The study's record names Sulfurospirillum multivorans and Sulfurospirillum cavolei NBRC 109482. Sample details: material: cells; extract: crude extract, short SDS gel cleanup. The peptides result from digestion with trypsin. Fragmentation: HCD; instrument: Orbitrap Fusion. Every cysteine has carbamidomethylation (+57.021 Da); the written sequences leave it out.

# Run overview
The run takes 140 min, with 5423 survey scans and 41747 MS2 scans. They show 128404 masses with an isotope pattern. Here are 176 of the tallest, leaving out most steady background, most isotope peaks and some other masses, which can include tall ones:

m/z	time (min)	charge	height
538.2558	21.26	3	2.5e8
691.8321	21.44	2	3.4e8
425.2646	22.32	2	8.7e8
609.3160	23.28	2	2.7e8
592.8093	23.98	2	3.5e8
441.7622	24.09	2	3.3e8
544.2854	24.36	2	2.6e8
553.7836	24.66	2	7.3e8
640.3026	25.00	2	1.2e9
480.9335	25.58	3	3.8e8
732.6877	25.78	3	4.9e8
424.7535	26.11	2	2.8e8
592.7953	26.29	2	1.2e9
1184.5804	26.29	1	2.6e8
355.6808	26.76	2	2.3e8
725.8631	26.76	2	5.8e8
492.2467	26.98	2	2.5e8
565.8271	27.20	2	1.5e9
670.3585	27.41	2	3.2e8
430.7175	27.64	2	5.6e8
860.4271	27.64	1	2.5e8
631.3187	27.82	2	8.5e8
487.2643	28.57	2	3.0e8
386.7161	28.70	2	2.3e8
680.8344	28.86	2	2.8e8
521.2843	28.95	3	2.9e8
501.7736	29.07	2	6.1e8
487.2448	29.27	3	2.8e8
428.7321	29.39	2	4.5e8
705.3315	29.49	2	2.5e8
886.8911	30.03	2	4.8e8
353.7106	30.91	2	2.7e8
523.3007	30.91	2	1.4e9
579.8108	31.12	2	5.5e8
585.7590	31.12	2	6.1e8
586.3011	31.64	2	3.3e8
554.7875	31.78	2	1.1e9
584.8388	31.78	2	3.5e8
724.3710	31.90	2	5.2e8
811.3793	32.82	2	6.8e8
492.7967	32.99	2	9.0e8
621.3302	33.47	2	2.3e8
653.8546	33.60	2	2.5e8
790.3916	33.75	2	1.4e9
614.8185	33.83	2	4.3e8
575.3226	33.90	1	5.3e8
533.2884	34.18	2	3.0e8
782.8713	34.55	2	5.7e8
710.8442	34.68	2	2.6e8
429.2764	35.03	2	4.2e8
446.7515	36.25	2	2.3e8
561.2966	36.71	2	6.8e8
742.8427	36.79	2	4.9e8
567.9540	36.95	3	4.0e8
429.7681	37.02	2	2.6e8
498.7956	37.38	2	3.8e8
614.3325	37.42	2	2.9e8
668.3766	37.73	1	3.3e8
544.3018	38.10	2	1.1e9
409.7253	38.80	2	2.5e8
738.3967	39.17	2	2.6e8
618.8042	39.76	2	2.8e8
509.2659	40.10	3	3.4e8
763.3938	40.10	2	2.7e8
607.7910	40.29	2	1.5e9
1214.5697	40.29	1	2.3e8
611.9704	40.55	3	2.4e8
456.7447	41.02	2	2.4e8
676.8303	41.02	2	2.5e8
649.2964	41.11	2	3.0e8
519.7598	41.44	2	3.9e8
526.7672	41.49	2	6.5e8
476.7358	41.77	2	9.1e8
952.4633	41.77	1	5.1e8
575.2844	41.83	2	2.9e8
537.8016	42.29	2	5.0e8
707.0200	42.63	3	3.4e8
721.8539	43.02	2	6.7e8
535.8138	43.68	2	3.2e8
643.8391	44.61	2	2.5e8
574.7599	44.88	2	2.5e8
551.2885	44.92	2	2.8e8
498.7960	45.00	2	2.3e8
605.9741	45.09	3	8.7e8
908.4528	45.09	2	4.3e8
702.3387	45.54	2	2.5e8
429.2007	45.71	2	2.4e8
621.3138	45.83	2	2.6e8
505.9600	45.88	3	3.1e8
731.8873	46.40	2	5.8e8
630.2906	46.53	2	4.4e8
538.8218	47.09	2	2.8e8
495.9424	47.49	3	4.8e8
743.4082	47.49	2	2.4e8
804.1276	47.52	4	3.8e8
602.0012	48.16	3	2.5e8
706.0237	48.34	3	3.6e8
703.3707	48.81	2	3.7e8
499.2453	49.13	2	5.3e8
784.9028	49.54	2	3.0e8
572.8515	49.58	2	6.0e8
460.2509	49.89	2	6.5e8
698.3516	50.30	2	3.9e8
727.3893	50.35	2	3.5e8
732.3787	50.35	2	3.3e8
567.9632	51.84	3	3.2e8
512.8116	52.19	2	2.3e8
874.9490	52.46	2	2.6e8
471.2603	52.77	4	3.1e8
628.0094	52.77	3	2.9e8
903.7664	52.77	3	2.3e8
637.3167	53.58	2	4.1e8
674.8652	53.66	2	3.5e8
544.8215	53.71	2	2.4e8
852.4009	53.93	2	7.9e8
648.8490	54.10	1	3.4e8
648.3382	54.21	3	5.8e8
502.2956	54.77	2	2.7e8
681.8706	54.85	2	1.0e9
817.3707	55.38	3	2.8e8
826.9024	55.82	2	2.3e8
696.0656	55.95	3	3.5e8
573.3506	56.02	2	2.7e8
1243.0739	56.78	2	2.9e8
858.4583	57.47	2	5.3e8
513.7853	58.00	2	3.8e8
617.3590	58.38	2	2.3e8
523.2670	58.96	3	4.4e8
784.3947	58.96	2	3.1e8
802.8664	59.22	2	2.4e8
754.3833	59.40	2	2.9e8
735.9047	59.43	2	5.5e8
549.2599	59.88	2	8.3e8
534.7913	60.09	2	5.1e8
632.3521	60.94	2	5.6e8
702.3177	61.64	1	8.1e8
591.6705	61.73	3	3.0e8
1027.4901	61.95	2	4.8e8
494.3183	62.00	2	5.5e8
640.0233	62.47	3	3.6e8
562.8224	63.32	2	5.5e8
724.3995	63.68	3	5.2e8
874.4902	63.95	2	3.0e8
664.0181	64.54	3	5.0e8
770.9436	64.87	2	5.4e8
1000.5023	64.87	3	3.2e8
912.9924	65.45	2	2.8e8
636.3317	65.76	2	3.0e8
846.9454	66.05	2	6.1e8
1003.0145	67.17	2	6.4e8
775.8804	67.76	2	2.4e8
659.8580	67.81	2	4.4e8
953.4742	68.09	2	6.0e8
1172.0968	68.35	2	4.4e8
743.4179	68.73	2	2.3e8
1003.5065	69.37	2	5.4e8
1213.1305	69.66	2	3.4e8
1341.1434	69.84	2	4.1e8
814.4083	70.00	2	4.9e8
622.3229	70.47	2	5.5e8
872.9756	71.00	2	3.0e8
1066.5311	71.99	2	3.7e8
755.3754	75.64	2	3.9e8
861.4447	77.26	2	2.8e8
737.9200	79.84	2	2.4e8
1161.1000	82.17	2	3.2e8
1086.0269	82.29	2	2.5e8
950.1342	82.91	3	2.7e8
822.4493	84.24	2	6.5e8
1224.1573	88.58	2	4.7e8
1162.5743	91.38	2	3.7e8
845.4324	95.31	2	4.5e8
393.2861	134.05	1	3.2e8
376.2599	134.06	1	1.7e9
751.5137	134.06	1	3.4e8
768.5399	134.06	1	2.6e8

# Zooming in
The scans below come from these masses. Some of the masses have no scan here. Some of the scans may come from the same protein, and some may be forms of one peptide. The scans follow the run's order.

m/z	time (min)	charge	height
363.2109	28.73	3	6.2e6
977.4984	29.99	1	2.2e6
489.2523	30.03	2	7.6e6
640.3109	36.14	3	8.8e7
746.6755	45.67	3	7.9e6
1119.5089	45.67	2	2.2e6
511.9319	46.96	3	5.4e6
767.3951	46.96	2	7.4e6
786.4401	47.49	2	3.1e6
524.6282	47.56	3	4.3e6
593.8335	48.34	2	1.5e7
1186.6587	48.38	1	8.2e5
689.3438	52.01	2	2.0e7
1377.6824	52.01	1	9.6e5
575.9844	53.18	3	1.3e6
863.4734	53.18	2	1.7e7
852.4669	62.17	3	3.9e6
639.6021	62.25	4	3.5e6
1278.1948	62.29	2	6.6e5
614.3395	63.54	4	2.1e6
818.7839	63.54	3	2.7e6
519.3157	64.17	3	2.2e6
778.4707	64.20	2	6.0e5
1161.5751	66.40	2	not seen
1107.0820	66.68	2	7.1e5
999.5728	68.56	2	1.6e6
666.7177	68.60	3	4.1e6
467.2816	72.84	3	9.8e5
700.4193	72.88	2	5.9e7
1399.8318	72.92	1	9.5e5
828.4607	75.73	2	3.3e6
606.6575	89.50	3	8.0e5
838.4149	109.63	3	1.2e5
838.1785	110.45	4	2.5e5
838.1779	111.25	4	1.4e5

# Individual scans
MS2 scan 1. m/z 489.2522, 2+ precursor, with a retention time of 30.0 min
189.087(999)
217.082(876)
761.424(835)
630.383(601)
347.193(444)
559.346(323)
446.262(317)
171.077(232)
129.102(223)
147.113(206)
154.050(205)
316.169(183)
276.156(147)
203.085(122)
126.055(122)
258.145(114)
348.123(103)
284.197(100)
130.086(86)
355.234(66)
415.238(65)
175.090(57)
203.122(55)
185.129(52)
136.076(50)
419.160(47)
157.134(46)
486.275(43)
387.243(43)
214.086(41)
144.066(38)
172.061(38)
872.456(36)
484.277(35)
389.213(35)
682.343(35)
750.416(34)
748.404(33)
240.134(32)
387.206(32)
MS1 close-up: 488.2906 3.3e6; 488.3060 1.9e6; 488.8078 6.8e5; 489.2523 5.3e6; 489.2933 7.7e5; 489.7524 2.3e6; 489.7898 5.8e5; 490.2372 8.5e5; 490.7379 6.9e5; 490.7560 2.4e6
Fragment matches:
129.102	y(1)-H2O
130.086	y(1)-NH3
147.113	y(1)
157.134	internal AL-CO
175.090	internal MA-CO
185.129	internal AL
189.087	a(2)
203.085	internal MA
217.082	b(2)
258.145	y(2)-H2O
276.156	y(2)
284.197	internal ALV
316.169	internal MAL
347.193	y(3)
348.123	b(3)
355.234	internal ALVA
415.238	internal MALV
419.160	b(4)
446.262	y(4)
559.346	y(5)
630.383	y(6)
761.424	y(7)
872.456	y(8)-H2O
Possible sequences:
* SEMALVAEK - firm, 99%

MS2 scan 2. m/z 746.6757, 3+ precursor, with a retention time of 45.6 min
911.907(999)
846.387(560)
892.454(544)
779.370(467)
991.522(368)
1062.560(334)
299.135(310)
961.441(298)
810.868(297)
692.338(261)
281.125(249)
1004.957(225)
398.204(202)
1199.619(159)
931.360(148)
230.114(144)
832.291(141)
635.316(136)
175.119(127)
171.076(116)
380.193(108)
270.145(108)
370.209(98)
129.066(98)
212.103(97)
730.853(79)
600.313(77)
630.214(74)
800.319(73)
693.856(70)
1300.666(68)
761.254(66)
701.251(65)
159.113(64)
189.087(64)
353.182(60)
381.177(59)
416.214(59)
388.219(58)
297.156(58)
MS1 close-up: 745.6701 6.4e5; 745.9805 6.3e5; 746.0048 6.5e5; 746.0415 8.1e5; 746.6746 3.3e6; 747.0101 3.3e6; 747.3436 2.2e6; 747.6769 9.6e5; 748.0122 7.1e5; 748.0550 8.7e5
Fragment matches:
129.066	b(2)
171.076	internal TS-H2O
175.119	y(1)
189.087	internal TS
212.103	b(3)-H2O
230.114	b(3)
299.135	b(4)-H2O
388.219	a(5)
398.204	b(5)-H2O
416.214	b(5)
600.313	y(11) 2+
635.316	y(5)
692.338	y(6)
730.853	y(13) 2+
779.370	y(7)
810.868	y(14) 2+
846.387	y(15) 2+
892.454	y(8)
911.907	y(16) 2+
961.441	y(17) 2+
991.522	y(9)
1004.957	y(18) 2+
1062.560	y(10)
1199.619	y(11)
1300.666	y(12)
Possible sequences:
* GATSVMACCTHAVLSGPAYER - firm, 99%

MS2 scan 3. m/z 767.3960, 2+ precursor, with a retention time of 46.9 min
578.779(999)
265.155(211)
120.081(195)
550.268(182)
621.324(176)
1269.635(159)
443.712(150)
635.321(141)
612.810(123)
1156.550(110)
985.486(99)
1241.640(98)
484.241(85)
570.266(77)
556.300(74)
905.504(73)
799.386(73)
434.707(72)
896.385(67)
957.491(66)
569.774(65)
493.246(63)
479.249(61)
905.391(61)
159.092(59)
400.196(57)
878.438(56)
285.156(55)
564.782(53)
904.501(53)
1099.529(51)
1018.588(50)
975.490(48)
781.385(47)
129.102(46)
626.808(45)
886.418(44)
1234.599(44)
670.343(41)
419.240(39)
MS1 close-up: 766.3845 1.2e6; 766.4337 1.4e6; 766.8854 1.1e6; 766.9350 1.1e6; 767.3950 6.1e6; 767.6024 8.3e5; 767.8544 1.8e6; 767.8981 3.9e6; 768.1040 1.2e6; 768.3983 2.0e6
Fragment matches:
120.081	imm F
265.155	y(2)
285.156	internal NGL
400.196	b(6) 2+
419.240	b(3)
434.707	b(7)-H2O 2+
443.712	b(7) 2+
484.241	b(8)-H2O 2+
493.246	b(8) 2+
550.268	b(9) 2+
556.300	b(4)
569.774	b(10)-H2O 2+
570.266	b(10)-NH3 2+
578.779	b(10) 2+
626.808	b(11)-NH3 2+
635.321	b(11) 2+
670.343	b(5)
799.386	b(6)
886.418	b(7)
957.491	a(8)
985.486	b(8)
1099.529	b(9)
1156.550	b(10)
1241.640	a(11)
1269.635	b(11)
Possible sequences:
* RVYHNESVNGLFV - firm, 99%

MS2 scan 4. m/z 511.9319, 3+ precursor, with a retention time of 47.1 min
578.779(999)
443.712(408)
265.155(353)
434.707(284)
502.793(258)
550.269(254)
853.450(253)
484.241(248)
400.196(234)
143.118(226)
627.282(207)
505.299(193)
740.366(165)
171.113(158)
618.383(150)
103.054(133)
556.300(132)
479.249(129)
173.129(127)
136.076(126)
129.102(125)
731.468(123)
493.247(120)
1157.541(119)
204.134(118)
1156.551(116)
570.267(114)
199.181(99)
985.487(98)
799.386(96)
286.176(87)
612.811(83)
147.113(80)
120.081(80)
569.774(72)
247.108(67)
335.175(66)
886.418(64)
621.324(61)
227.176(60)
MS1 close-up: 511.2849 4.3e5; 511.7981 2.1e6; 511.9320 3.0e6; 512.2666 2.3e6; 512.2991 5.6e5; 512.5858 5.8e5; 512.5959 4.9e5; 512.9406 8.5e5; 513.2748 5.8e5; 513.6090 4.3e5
The same neutral mass as scan 3, in a different charge state and at about the same time. Recurring here: scan 3's b(7), b(7) 2+, b(8), b(8) 2+, b(9) 2+, b(10), b(10) 2+ and y(2).
Fragment matches:
120.081	b(2)-NH3 2+
136.076	imm Y
265.155	y(2)
400.196	b(6) 2+
434.707	b(7)-H2O 2+
443.712	b(7) 2+
484.241	b(8)-H2O 2+
493.247	b(8) 2+
550.269	b(9) 2+
556.300	b(4)
569.774	b(10)-H2O 2+
570.267	b(10)-NH3 2+
578.779	b(10) 2+
799.386	b(6)
886.418	b(7)
985.487	b(8)
1156.551	b(10)
Possible sequences:
* RVYHNESVNGLFV - firm, 99%
Likely also present: AVLLYEMGK [z=2] - y(1) 147.113, b(2) 171.113, y(2) 204.134, y(3) 335.175, y(5) 627.282, y(6) 740.366, y(7) 853.450

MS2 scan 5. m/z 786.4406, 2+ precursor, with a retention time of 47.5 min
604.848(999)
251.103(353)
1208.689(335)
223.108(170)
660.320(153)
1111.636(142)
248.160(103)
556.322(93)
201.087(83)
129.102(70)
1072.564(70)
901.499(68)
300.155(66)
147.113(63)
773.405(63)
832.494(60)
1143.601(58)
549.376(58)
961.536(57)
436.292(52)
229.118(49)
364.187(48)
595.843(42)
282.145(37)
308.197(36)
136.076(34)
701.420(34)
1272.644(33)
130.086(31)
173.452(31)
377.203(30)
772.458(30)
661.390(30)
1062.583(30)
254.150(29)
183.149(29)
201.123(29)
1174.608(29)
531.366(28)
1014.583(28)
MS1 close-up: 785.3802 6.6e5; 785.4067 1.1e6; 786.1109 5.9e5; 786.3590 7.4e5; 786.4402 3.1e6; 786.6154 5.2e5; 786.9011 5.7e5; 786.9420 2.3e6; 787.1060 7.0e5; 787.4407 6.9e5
Fragment matches:
129.102	y(1)-H2O
130.086	y(1)-NH3
136.076	imm Y
147.113	y(1)
223.108	a(2)
248.160	y(2)
251.103	b(2)
308.197	internal IPP
364.187	b(3)
377.203	y(3)
436.292	internal PPIK
549.376	internal PPIKL
556.322	y(10) 2+
595.843	y(11)-H2O 2+
604.848	y(11) 2+
660.320	y(6)
661.390	y(12) 2+
773.405	y(7)
901.499	y(8)
1014.583	y(9)
1111.636	y(10)
1208.689	y(11)
Possible sequences:
* SYIPPIKLPADETK - firm, 99%

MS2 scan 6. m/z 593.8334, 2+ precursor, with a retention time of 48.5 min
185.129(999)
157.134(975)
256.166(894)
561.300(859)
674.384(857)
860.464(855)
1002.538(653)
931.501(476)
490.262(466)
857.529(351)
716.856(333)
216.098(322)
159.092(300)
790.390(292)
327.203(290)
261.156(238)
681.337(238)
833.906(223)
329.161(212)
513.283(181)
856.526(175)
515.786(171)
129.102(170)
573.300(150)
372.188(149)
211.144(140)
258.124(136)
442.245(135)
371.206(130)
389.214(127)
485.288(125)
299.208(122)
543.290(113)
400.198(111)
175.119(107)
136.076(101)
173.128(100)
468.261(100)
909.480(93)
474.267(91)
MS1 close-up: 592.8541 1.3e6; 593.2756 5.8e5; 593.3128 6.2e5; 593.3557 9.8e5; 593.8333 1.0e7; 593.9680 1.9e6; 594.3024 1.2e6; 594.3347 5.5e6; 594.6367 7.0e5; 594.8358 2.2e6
Fragment matches:
129.102	y(1)-H2O
157.134	a(2)
159.092	imm W
185.129	b(2)
256.166	b(3)
258.124	internal AW
261.156	y(2)
299.208	a(4)
327.203	b(4)
329.161	internal AAW
371.206	y(3)-H2O
372.188	y(3)-NH3
389.214	y(3)
442.245	internal LAAW
485.288	a(5)
490.262	y(4)
513.283	b(5)
543.290	y(5)-H2O
561.300	y(5)
674.384	y(6)
860.464	y(7)
909.480	b(9)-NH3
931.501	y(8)
1002.538	y(9)
Possible sequences:
* ALAAWLATQNK - firm, 99%

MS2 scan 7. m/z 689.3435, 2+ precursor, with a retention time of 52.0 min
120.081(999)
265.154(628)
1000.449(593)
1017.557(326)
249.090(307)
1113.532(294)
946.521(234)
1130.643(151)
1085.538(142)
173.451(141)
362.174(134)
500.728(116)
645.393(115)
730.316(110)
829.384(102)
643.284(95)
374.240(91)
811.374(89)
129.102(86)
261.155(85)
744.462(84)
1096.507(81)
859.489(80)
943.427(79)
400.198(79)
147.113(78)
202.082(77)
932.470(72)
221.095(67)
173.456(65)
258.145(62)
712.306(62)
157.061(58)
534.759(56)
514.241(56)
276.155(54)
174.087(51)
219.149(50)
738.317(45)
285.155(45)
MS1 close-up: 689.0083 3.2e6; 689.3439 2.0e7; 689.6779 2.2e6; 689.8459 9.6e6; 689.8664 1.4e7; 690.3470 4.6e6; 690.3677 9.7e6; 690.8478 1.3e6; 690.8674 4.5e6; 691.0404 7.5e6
Against scan 4, this peptide measures about 156.10 Da lighter. The peaks in common include scan 4's y(2). Shifted by that mass: that scan's b(4) to 400.198 (b(3) here), b(6) to 643.284 (b(5) here), b(7) to 730.316 (b(6) here), b(8) to 829.384 (b(7) here), b(10) to 1000.449 (b(9) here).
Fragment matches:
120.081	imm F
265.154	y(2)
285.155	internal NGL
400.198	b(3)
500.728	b(9) 2+
514.241	b(4)
643.284	b(5)
712.306	b(6)-H2O
730.316	b(6)
811.374	b(7)-H2O
829.384	b(7)
943.427	b(8)
1000.449	b(9)
1085.538	a(10)
1096.507	b(10)-NH3
1113.532	b(10)
Possible sequences:
* VYHNESVNGLFV - firm, 99%

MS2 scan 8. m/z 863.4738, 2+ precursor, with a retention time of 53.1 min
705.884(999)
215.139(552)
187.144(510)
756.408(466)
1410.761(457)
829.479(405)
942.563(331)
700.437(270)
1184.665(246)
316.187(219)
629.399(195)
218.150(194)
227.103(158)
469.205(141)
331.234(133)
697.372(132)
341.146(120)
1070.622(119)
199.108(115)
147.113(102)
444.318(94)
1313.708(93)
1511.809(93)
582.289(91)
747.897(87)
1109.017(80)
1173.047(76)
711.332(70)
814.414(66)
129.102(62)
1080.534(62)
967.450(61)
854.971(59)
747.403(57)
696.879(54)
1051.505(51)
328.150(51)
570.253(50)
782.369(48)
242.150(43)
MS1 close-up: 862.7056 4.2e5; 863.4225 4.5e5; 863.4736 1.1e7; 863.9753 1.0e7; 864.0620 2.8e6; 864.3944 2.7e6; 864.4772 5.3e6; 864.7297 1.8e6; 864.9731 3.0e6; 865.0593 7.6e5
Fragment matches:
129.102	y(1)-H2O
147.113	y(1)
187.144	a(2)
199.108	internal TP
215.139	b(2)
218.150	y(2)
227.103	internal PE
242.150	internal QL
316.187	b(3)
328.150	internal TPE
331.234	y(3)
341.146	internal PEN
444.318	y(4)
469.205	internal PENQ
582.289	internal PENQL
629.399	y(6)
696.879	y(13)-H2O 2+
697.372	y(13)-NH3 2+
700.437	y(7)
705.884	y(13) 2+
711.332	internal PENQLE
747.403	y(14)-H2O 2+
747.897	y(14)-NH3 2+
756.408	y(14) 2+
829.479	y(8)
942.563	y(9)
1070.622	y(10)
1184.665	y(11)
1313.708	y(12)
1410.761	y(13)
1511.809	y(14)
Possible sequences:
* TITPENQLEAGQLLAK - firm, 99%

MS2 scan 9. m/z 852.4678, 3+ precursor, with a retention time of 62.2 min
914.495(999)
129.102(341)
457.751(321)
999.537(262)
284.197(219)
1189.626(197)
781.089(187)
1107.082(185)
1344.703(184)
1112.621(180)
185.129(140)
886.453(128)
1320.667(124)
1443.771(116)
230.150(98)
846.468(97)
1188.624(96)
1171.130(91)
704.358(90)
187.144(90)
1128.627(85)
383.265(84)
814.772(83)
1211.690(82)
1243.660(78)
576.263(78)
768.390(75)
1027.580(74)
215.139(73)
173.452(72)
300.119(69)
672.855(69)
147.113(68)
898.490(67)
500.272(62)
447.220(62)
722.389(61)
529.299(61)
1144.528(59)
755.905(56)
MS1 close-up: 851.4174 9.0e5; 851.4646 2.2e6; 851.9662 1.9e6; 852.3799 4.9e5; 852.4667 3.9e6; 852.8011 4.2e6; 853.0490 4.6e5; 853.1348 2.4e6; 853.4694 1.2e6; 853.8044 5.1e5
Fragment matches:
129.102	y(1)-H2O
147.113	y(1)
187.144	a(2)
215.139	b(2)
230.150	internal TK
447.220	y(4)
457.751	y(8) 2+
500.272	b(9) 2+
529.299	b(5)
576.263	y(5)
672.855	y(12) 2+
704.358	y(6)
722.389	y(13) 2+
755.905	b(14)-H2O 2+
781.089	y(21) 3+
814.772	y(22) 3+
846.468	parent-H2O 3+
886.453	b(8)
914.495	y(8)
999.537	b(9)
1027.580	y(9)
1107.082	y(20) 2+
1112.621	b(10)
1128.627	y(10)
1171.130	y(21) 2+
1211.690	b(11)
1243.660	y(11)
1344.703	y(12)
1443.771	y(13)
Possible sequences:
* ITKGELDELIVTDTIPLKEANDK - firm, 99%

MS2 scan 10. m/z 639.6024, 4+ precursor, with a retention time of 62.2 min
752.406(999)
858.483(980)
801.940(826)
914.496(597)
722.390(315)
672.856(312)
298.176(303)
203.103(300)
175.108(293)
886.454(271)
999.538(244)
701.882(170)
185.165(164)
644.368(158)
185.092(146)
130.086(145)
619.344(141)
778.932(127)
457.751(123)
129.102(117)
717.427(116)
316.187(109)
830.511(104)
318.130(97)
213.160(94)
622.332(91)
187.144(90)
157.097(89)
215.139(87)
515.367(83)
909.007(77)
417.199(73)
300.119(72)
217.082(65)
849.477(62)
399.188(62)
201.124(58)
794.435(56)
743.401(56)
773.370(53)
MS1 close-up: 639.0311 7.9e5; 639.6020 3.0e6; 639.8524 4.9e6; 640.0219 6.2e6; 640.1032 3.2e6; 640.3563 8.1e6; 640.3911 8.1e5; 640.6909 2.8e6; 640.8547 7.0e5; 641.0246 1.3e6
Same neutral mass as scan 9, at another charge and at about the same time. Recurring here: that scan's b(2), b(8), b(9), y(8), y(8) 2+, y(12) 2+ and y(13) 2+.
Fragment matches:
129.102	y(1)-H2O
130.086	y(1)-NH3
187.144	a(2)
215.139	b(2)
300.119	internal TDT-H2O
318.130	internal TDT
417.199	internal VTDT
457.751	y(8) 2+
622.332	y(11) 2+
672.856	y(12) 2+
722.390	y(13) 2+
778.932	y(14) 2+
886.454	b(8)
914.496	y(8)
999.538	b(9)
Possible sequences:
* ITKGELDELIVTDTIPLKEANDK - good, 90%

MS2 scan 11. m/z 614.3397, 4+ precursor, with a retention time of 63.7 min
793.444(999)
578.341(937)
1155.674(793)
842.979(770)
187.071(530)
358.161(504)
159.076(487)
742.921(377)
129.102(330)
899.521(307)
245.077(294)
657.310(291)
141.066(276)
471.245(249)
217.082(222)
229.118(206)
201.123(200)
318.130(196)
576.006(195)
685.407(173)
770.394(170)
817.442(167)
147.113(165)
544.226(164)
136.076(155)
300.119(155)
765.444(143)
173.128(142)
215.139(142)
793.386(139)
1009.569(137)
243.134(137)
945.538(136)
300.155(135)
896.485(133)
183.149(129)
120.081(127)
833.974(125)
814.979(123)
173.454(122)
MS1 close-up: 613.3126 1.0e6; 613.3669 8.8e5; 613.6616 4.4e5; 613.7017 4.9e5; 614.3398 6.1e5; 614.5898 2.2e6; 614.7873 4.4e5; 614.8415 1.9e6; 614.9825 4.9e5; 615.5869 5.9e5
Fragment matches:
129.102	y(1)-H2O
147.113	y(1)
159.076	a(2)
173.128	internal VT-CO
187.071	b(2)
201.123	internal VT
215.139	internal TI
217.082	internal TD
229.118	internal LD
243.134	internal EL
245.077	internal DE
300.119	internal TDT-H2O
300.155	b(3)
318.130	internal TDT
358.161	internal ELD
471.245	internal LDEL
544.226	b(5)
578.341	y(10) 2+
657.310	b(6)
685.407	y(12) 2+
742.921	y(13) 2+
770.394	b(7)
793.444	y(14) 2+
817.442	y(7)
833.974	y(15)-H2O 2+
842.979	y(15) 2+
899.521	y(16) 2+
945.538	y(8)
1155.674	y(10)
Possible sequences:
* GELDELIVTDTIPLKEANDKIK - firm, 99%

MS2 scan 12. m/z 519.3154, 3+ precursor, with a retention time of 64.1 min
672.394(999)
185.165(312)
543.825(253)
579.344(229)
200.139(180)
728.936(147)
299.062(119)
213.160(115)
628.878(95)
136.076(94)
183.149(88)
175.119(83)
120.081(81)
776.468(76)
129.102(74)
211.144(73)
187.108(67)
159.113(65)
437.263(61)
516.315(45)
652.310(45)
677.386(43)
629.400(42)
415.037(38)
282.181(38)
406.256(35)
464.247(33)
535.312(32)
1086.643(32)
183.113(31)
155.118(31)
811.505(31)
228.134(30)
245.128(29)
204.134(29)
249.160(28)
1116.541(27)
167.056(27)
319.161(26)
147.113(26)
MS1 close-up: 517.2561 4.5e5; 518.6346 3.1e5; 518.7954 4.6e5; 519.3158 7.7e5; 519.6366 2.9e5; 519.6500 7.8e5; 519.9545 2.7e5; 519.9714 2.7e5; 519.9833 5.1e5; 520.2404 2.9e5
Fragment matches:
120.081	imm F
159.113	internal SV-CO
175.119	y(1)
185.165	a(2)
187.108	internal SV
213.160	b(2)
282.181	b(3)-H2O
535.312	y(9)-NH3 2+
543.825	y(9) 2+
579.344	y(10) 2+
628.878	y(11) 2+
672.394	y(12) 2+
728.936	y(13) 2+
1086.643	y(9)
Possible sequences:
* VLSVAPVFAEVIRR - good, 90%

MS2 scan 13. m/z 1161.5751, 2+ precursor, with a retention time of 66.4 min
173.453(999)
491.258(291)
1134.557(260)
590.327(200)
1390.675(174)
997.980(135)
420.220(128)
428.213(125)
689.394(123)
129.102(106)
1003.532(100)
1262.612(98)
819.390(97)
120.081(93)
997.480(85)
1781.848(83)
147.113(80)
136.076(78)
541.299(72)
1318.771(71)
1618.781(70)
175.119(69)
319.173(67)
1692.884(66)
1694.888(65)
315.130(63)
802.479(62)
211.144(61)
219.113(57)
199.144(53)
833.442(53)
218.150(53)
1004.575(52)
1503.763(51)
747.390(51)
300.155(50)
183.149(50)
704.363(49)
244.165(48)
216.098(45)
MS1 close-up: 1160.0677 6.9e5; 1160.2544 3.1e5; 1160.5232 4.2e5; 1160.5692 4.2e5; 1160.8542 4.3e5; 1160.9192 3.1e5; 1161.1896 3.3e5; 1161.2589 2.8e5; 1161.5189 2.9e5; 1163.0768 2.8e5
Fragment matches:
136.076	imm Y
175.119	y(1)
199.144	internal VV
300.155	b(3)
315.130	internal GEQ
319.173	y(3)
420.220	y(4)
428.213	b(4)
491.258	y(5)
541.299	b(5)
590.327	y(6)
689.394	y(7)
704.363	b(6)
802.479	y(8)
819.390	b(7)
1134.557	y(11)
1262.612	y(12)
1390.675	y(13)
1503.763	y(14)
1618.781	y(15)
1781.848	y(16)
Possible sequences:
* IGEQLYDIQQGCDIVVATSGR - firm, 99%

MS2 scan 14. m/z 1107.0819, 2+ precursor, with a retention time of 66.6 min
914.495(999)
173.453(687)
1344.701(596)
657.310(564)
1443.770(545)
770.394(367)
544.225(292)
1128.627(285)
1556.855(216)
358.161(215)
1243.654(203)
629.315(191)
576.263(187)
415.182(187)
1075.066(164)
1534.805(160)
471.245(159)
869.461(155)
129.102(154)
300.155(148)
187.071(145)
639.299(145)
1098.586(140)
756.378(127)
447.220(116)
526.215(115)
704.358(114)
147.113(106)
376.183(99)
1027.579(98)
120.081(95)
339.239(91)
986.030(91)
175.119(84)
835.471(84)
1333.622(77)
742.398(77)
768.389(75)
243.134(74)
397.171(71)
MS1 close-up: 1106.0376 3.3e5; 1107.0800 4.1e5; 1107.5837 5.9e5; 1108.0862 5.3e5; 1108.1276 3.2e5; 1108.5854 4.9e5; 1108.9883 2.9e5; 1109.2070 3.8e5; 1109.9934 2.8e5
Relative to scan 11, this peptide measures about 241.18 Da lighter. Recurring here: that scan's b(2), b(3), b(5), b(6), b(7) and y(1). Shifted by that mass: that scan's y(7) to 576.263 (y(5) here), y(8) to 704.358 (y(6) here), y(10) to 914.495 (y(8) here).
Fragment matches:
129.102	y(1)-H2O
147.113	y(1)
187.071	b(2)
243.134	internal EL
300.155	b(3)
339.239	internal PLK
358.161	internal ELD
376.183	y(3)
397.171	b(4)-H2O
415.182	b(4)
447.220	y(4)
471.245	internal LDEL
526.215	b(5)-H2O
544.225	b(5)
576.263	y(5)
629.315	a(6)
639.299	b(6)-H2O
657.310	b(6)
704.358	y(6)
742.398	a(7)
770.394	b(7)
835.471	y(15) 2+
869.461	b(8)
914.495	y(8)
1027.579	y(9)
1128.627	y(10)
1243.654	y(11)
1344.701	y(12)
1443.770	y(13)
1556.855	y(14)
Possible sequences:
* GELDELIVTDTIPLKEANDK - firm, 99%

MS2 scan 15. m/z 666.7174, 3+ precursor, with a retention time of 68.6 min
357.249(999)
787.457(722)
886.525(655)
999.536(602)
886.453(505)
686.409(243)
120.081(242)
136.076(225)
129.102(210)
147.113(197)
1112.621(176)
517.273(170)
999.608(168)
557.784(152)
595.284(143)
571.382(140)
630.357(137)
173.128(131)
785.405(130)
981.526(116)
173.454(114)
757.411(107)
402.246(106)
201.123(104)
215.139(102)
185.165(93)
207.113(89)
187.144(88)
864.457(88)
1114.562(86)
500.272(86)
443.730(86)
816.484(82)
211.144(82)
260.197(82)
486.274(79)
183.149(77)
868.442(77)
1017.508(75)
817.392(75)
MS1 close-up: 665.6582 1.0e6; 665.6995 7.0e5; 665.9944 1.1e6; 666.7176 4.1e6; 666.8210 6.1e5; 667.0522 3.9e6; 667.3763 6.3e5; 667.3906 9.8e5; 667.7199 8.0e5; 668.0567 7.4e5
Against scan 10, the neutral mass is about 557.25 Da lighter. Recurring here: scan 10's b(2), b(8) and b(9). Moved by the same mass: that scan's y(8) to 357.249 (y(3) here).
Fragment matches:
129.102	y(1)-H2O
147.113	y(1)
173.128	internal VT-CO
183.149	internal IP-CO
187.144	a(2)
201.123	internal VT
211.144	internal IP
215.139	b(2)
260.197	y(2)
357.249	y(3)
443.730	b(8) 2+
500.272	b(9) 2+
571.382	y(5)
686.409	y(6)
757.411	b(7)
787.457	y(7)
868.442	b(8)-H2O
886.453	b(8)
886.525	y(8)
981.526	b(9)-H2O
999.536	b(9)
999.608	y(9)
1112.621	b(10)
Possible sequences:
* ITKGELDELIVTDTIPLK - firm, 99%

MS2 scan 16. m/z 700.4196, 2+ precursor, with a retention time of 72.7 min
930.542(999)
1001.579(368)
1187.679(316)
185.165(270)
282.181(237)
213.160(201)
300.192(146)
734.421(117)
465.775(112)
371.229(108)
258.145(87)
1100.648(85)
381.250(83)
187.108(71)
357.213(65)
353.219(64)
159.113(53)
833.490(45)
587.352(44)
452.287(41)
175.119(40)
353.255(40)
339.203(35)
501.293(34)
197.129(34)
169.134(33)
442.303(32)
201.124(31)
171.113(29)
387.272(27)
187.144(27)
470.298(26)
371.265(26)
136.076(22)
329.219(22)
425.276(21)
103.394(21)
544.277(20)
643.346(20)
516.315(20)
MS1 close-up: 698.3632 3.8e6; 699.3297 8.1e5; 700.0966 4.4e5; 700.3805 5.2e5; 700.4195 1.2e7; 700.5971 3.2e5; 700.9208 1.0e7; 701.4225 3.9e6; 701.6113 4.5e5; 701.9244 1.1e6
Compared with scan 12, this peptide measures about 156.10 Da lighter. Shared peaks include scan 12's b(2) and y(1). Shifted by that mass, divided by the ion's charge: that scan's y(9) to 930.542 (y(8) here), y(9) 2+ to 465.775 (y(8) 2+ here), y(10) 2+ to 501.293 (y(9) 2+ here).
Fragment matches:
159.113	internal SV-CO
169.134	internal PV-CO
171.113	internal VA
175.119	y(1)
185.165	a(2)
187.108	internal SV
197.129	internal PV
201.124	internal LS
213.160	b(2)
258.145	internal SVA
282.181	b(3)-H2O
300.192	b(3)
371.229	internal LSVA
381.250	b(4)-H2O
387.272	y(3)
442.303	a(5)
452.287	b(5)-H2O
465.775	y(8) 2+
470.298	b(5)
501.293	y(9) 2+
516.315	y(4)
544.277	internal PVFAE
587.352	y(5)
643.346	internal PVFAEV
734.421	y(6)
833.490	y(7)
930.542	y(8)
1001.579	y(9)
1100.648	y(10)
1187.679	y(11)
Possible sequences:
* VLSVAPVFAEVIR - firm, 99%

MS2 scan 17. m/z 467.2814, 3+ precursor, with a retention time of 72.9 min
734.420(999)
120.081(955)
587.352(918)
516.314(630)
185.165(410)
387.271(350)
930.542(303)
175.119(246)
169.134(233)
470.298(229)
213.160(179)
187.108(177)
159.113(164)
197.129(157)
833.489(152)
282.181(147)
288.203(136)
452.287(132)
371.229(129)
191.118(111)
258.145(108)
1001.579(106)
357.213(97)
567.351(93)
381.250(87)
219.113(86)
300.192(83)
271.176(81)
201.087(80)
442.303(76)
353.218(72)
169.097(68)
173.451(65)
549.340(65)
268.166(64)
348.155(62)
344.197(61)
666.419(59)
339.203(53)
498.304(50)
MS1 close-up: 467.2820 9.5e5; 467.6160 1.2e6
Same neutral mass as scan 16, in a different charge state and at about the same time. Recurring here: scan 16's y(1), y(3), y(4), y(5), y(6), y(7), y(8) and y(9).
Fragment matches:
120.081	imm F
159.113	internal SV-CO
169.097	internal AP
169.134	internal PV-CO
175.119	y(1)
185.165	a(2)
187.108	internal SV
191.118	internal FA-CO
197.129	internal PV
201.087	internal AE
213.160	b(2)
219.113	internal FA
258.145	internal SVA
268.166	internal VAP
271.176	y(2)-NH3
282.181	b(3)-H2O
288.203	y(2)
300.192	b(3)
344.197	internal PVF
348.155	internal FAE
371.229	internal LSVA
381.250	b(4)-H2O
387.271	y(3)
442.303	a(5)
452.287	b(5)-H2O
470.298	b(5)
498.304	y(4)-H2O
516.314	y(4)
549.340	b(6)-H2O
567.351	b(6)
587.352	y(5)
666.419	b(7)
734.420	y(6)
833.489	y(7)
930.542	y(8)
1001.579	y(9)
Possible sequences:
* VLSVAPVFAEVIR - firm, 99%

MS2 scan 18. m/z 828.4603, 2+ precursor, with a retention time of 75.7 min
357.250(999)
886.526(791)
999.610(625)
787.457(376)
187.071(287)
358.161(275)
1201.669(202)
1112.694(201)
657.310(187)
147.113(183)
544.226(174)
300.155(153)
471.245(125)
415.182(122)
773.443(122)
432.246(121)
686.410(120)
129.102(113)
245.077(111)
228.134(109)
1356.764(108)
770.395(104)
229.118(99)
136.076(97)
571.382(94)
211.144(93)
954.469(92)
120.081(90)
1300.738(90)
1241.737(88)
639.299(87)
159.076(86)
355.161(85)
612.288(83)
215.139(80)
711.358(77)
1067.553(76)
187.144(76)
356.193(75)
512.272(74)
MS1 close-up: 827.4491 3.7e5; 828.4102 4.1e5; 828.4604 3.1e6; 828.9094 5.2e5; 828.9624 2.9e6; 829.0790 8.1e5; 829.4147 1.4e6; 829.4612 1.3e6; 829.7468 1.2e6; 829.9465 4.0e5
Compared with scan 15, this peptide measures about 342.22 Da lighter. Recurring here: scan 15's y(1), y(3), y(5), y(6), y(7), y(8) and y(9). Moved by the same mass: scan 15's b(7) to 415.182 (b(4) here), b(8) to 544.226 (b(5) here), b(9) to 657.310 (b(6) here), b(10) to 770.395 (b(7) here).
Fragment matches:
129.102	y(1)-H2O
147.113	y(1)
159.076	a(2)
187.071	b(2)
187.144	internal TI-CO
211.144	internal IP
215.139	internal TI
229.118	internal LD
245.077	internal DE
300.155	b(3)
357.250	y(3)
358.161	internal ELD
415.182	b(4)
471.245	internal LDEL
544.226	b(5)
571.382	y(5)
639.299	b(6)-H2O
657.310	b(6)
686.410	y(6)
770.395	b(7)
787.457	y(7)
886.526	y(8)
999.610	y(9)
1112.694	y(10)
1241.737	y(11)
1356.764	y(12)
Possible sequences:
* GELDELIVTDTIPLK - firm, 99%

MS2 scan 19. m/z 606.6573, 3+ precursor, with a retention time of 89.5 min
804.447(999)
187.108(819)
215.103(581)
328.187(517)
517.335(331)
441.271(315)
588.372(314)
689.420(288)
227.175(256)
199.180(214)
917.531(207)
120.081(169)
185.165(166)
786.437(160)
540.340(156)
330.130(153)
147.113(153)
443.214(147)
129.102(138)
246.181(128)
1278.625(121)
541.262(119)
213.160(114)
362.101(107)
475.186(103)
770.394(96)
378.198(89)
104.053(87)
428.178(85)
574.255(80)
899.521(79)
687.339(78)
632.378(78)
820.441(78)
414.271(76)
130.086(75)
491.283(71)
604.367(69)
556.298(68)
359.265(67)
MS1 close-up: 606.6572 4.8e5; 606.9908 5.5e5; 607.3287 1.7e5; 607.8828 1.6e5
Fragment matches:
104.053	imm M
129.102	y(1)-H2O
130.086	y(1)-NH3
147.113	y(1)
185.165	internal VI-CO
187.108	a(2)
199.180	internal IL-CO
213.160	internal VI
215.103	b(2)
227.175	internal IL
246.181	y(2)
328.187	b(3)
330.130	internal VDD
359.265	y(3)
362.101	internal DDM
441.271	b(4)
443.214	internal LVDD
475.186	internal DDMI
517.335	y(5)
540.340	b(5)
588.372	y(6)
689.420	y(7)
770.394	b(7)
786.437	y(8)-H2O
804.447	y(8)
899.521	y(9)-H2O
917.531	y(9)
1278.625	y(12)
Possible sequences:
* DVILVDDMIDTAGTIVK - firm, 99%

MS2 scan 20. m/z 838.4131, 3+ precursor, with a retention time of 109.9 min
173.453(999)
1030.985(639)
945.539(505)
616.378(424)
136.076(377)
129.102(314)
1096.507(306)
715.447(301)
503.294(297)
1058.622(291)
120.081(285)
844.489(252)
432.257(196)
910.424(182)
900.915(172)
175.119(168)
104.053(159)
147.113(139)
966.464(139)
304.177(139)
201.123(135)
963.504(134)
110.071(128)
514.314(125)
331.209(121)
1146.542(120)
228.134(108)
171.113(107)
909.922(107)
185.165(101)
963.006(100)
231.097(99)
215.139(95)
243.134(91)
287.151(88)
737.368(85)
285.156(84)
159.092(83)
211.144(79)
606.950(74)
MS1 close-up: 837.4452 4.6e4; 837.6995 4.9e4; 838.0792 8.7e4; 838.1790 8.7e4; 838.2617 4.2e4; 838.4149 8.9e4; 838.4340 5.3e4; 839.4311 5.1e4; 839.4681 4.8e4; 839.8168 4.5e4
Fragment matches:
104.053	imm M
120.081	imm F
175.119	y(1)
331.209	y(3)
432.257	y(4)
503.294	y(5)
616.378	y(6)
715.447	y(7)
844.489	y(8)
945.539	y(9)
1058.622	y(10)
Possible sequences:
* FPEMDEDTIEM[Oxidation]VLTEVIATGVR with an M+2 precursor - tentative, 55%
* FPEM[Oxidation]DEDTIEMVLTEVIATGVR with an M+2 precursor - speculative, 30%
Localization is not certain.

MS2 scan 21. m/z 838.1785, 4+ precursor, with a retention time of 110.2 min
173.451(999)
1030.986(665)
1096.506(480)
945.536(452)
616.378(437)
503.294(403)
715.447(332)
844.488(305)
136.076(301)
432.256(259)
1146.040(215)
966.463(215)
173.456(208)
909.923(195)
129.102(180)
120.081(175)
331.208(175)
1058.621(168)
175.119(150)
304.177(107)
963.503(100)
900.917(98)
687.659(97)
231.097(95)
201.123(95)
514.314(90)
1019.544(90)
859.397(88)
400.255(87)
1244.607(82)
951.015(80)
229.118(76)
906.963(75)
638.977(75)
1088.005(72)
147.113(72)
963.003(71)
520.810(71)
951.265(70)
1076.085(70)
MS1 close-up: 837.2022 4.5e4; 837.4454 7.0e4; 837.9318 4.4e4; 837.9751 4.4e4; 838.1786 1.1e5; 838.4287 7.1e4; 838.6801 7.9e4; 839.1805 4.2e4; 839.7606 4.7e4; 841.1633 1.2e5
Fragment matches:
120.081	imm F
175.119	y(1)
201.123	internal EV-CO
229.118	internal EV
231.097	internal TE
304.177	b(2)
331.208	y(3)
432.256	y(4)
503.294	y(5)
514.314	b(4)
520.810	y(10)-H2O 2+
616.378	y(6)
687.659	b(17) 3+
715.447	y(7)
844.488	y(8)
859.397	b(14) 2+
900.917	b(15)-H2O 2+
909.923	b(15) 2+
945.536	y(9)
966.463	b(16) 2+
1030.986	b(17) 2+
1058.621	y(10)
1096.506	b(18) 2+
1146.040	b(19) 2+
Possible sequences:
* FRPLPDKFPEMDEDTIEMVLTEVIATGVR with an M+1 precursor - firm, 99%

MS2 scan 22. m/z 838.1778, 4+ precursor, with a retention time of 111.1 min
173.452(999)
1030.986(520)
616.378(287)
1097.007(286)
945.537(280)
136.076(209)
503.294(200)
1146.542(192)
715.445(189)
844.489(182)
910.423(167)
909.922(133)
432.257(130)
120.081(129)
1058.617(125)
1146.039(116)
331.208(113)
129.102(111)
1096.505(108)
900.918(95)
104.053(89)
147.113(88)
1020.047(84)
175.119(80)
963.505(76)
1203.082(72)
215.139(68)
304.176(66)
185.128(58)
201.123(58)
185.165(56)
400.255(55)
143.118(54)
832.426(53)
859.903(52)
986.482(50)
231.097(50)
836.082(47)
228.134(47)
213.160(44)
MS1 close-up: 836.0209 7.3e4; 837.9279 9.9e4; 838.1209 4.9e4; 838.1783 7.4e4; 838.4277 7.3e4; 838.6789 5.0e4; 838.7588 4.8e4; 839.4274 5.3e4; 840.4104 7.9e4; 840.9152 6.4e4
Fragment matches:
104.053	imm M
120.081	imm F
175.119	y(1)
185.128	internal IA
185.165	internal VL-CO
213.160	internal VL
215.139	internal TI
231.097	internal TE
304.176	b(2)
331.208	y(3)
432.257	y(4)
503.294	y(5)
616.378	y(6)
715.445	y(7)
844.489	y(8)
900.918	b(15)-H2O 2+
909.922	b(15) 2+
910.423	b(15) 2+ isotope
945.537	y(9)
1030.986	b(17) 2+
1058.617	y(10)
1096.505	b(18) 2+
1097.007	b(18) 2+ isotope
1146.039	b(19) 2+
1146.542	b(19) 2+ isotope
Possible sequences:
* FRPLPDKFPEMDEDTIEMVLTEVIATGVR with an M+1 precursor - good, 90%

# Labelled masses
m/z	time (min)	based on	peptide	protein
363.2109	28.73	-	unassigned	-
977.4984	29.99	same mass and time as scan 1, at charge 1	SEMALVAEK	Cytochrome c domain-containing integral membrane protein (A0AA86AKA0)
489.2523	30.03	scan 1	SEMALVAEK	Cytochrome c domain-containing integral membrane protein (A0AA86AKA0)
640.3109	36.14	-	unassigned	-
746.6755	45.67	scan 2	GATSVMACCTHAVLSGPAYER	prs
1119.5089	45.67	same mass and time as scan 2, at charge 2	GATSVMACCTHAVLSGPAYER	prs
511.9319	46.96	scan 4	RVYHNESVNGLFV	prs
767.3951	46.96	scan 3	RVYHNESVNGLFV	prs
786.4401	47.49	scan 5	SYIPPIKLPADETK	Cytochrome c domain-containing integral membrane protein (A0AA86AKA0)
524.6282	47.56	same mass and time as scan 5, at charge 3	SYIPPIKLPADETK	Cytochrome c domain-containing integral membrane protein (A0AA86AKA0)
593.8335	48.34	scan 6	ALAAWLATQNK	Cytochrome c domain-containing integral membrane protein (A0AA86AKA0)
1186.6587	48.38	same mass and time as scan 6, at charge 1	ALAAWLATQNK	Cytochrome c domain-containing integral membrane protein (A0AA86AKA0)
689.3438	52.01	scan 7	VYHNESVNGLFV	prs
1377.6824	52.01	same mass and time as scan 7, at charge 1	VYHNESVNGLFV	prs
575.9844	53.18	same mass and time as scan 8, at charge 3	TITPENQLEAGQLLAK	Cytochrome c domain-containing integral membrane protein (A0AA86AKA0)
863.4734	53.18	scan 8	TITPENQLEAGQLLAK	Cytochrome c domain-containing integral membrane protein (A0AA86AKA0)
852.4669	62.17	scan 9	ITKGELDELIVTDTIPLKEANDK	prs
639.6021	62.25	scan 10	ITKGELDELIVTDTIPLKEANDK	prs
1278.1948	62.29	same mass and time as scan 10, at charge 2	ITKGELDELIVTDTIPLKEANDK	prs
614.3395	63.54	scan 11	GELDELIVTDTIPLKEANDKIK	prs
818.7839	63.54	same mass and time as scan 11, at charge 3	GELDELIVTDTIPLKEANDKIK	prs
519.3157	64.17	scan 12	VLSVAPVFAEVIRR	prs
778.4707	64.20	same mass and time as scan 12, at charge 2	VLSVAPVFAEVIRR	prs
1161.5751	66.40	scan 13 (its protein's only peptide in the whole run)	IGEQLYDIQQGCDIVVATSGR	rhlE1 (rests on one peptide)
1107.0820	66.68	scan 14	GELDELIVTDTIPLKEANDK	prs
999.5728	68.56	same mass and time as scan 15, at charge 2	ITKGELDELIVTDTIPLK	prs
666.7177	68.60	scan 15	ITKGELDELIVTDTIPLK	prs
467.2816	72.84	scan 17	VLSVAPVFAEVIR	prs
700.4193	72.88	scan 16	VLSVAPVFAEVIR	prs
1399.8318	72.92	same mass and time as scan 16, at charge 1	VLSVAPVFAEVIR	prs
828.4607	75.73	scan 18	GELDELIVTDTIPLK	prs
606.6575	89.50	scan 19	DVILVDDMIDTAGTIVK	prs
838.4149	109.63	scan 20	FPEMDEDTIEM[Oxidation]VLTEVIATGVR with an M+2 precursor (site uncertain)	Cytochrome c domain-containing integral membrane protein (A0AA86AKA0)
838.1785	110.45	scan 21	FRPLPDKFPEMDEDTIEMVLTEVIATGVR with an M+1 precursor	Cytochrome c domain-containing integral membrane protein (A0AA86AKA0)
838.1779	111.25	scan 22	FRPLPDKFPEMDEDTIEMVLTEVIATGVR with an M+1 precursor	Cytochrome c domain-containing integral membrane protein (A0AA86AKA0)

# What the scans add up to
- Scans 1, 5, 6, 8, 20, 21 and 22: 6 peptides of Cytochrome c domain-containing integral membrane protein (SMUL_0150, A0AA86AKA0). These scans cover residues 339-347, 362-377 and 392-445 of its 445 residues.
- Scans 2, 3, 4, 7, 9, 10, 11, 12, 14, 15, 16, 17, 18 and 19: 11 peptides of Ribose-phosphate pyrophosphokinase (prs, A0AA86AJZ7). These scans cover residues 213-229 and 238-309 of its 309 residues.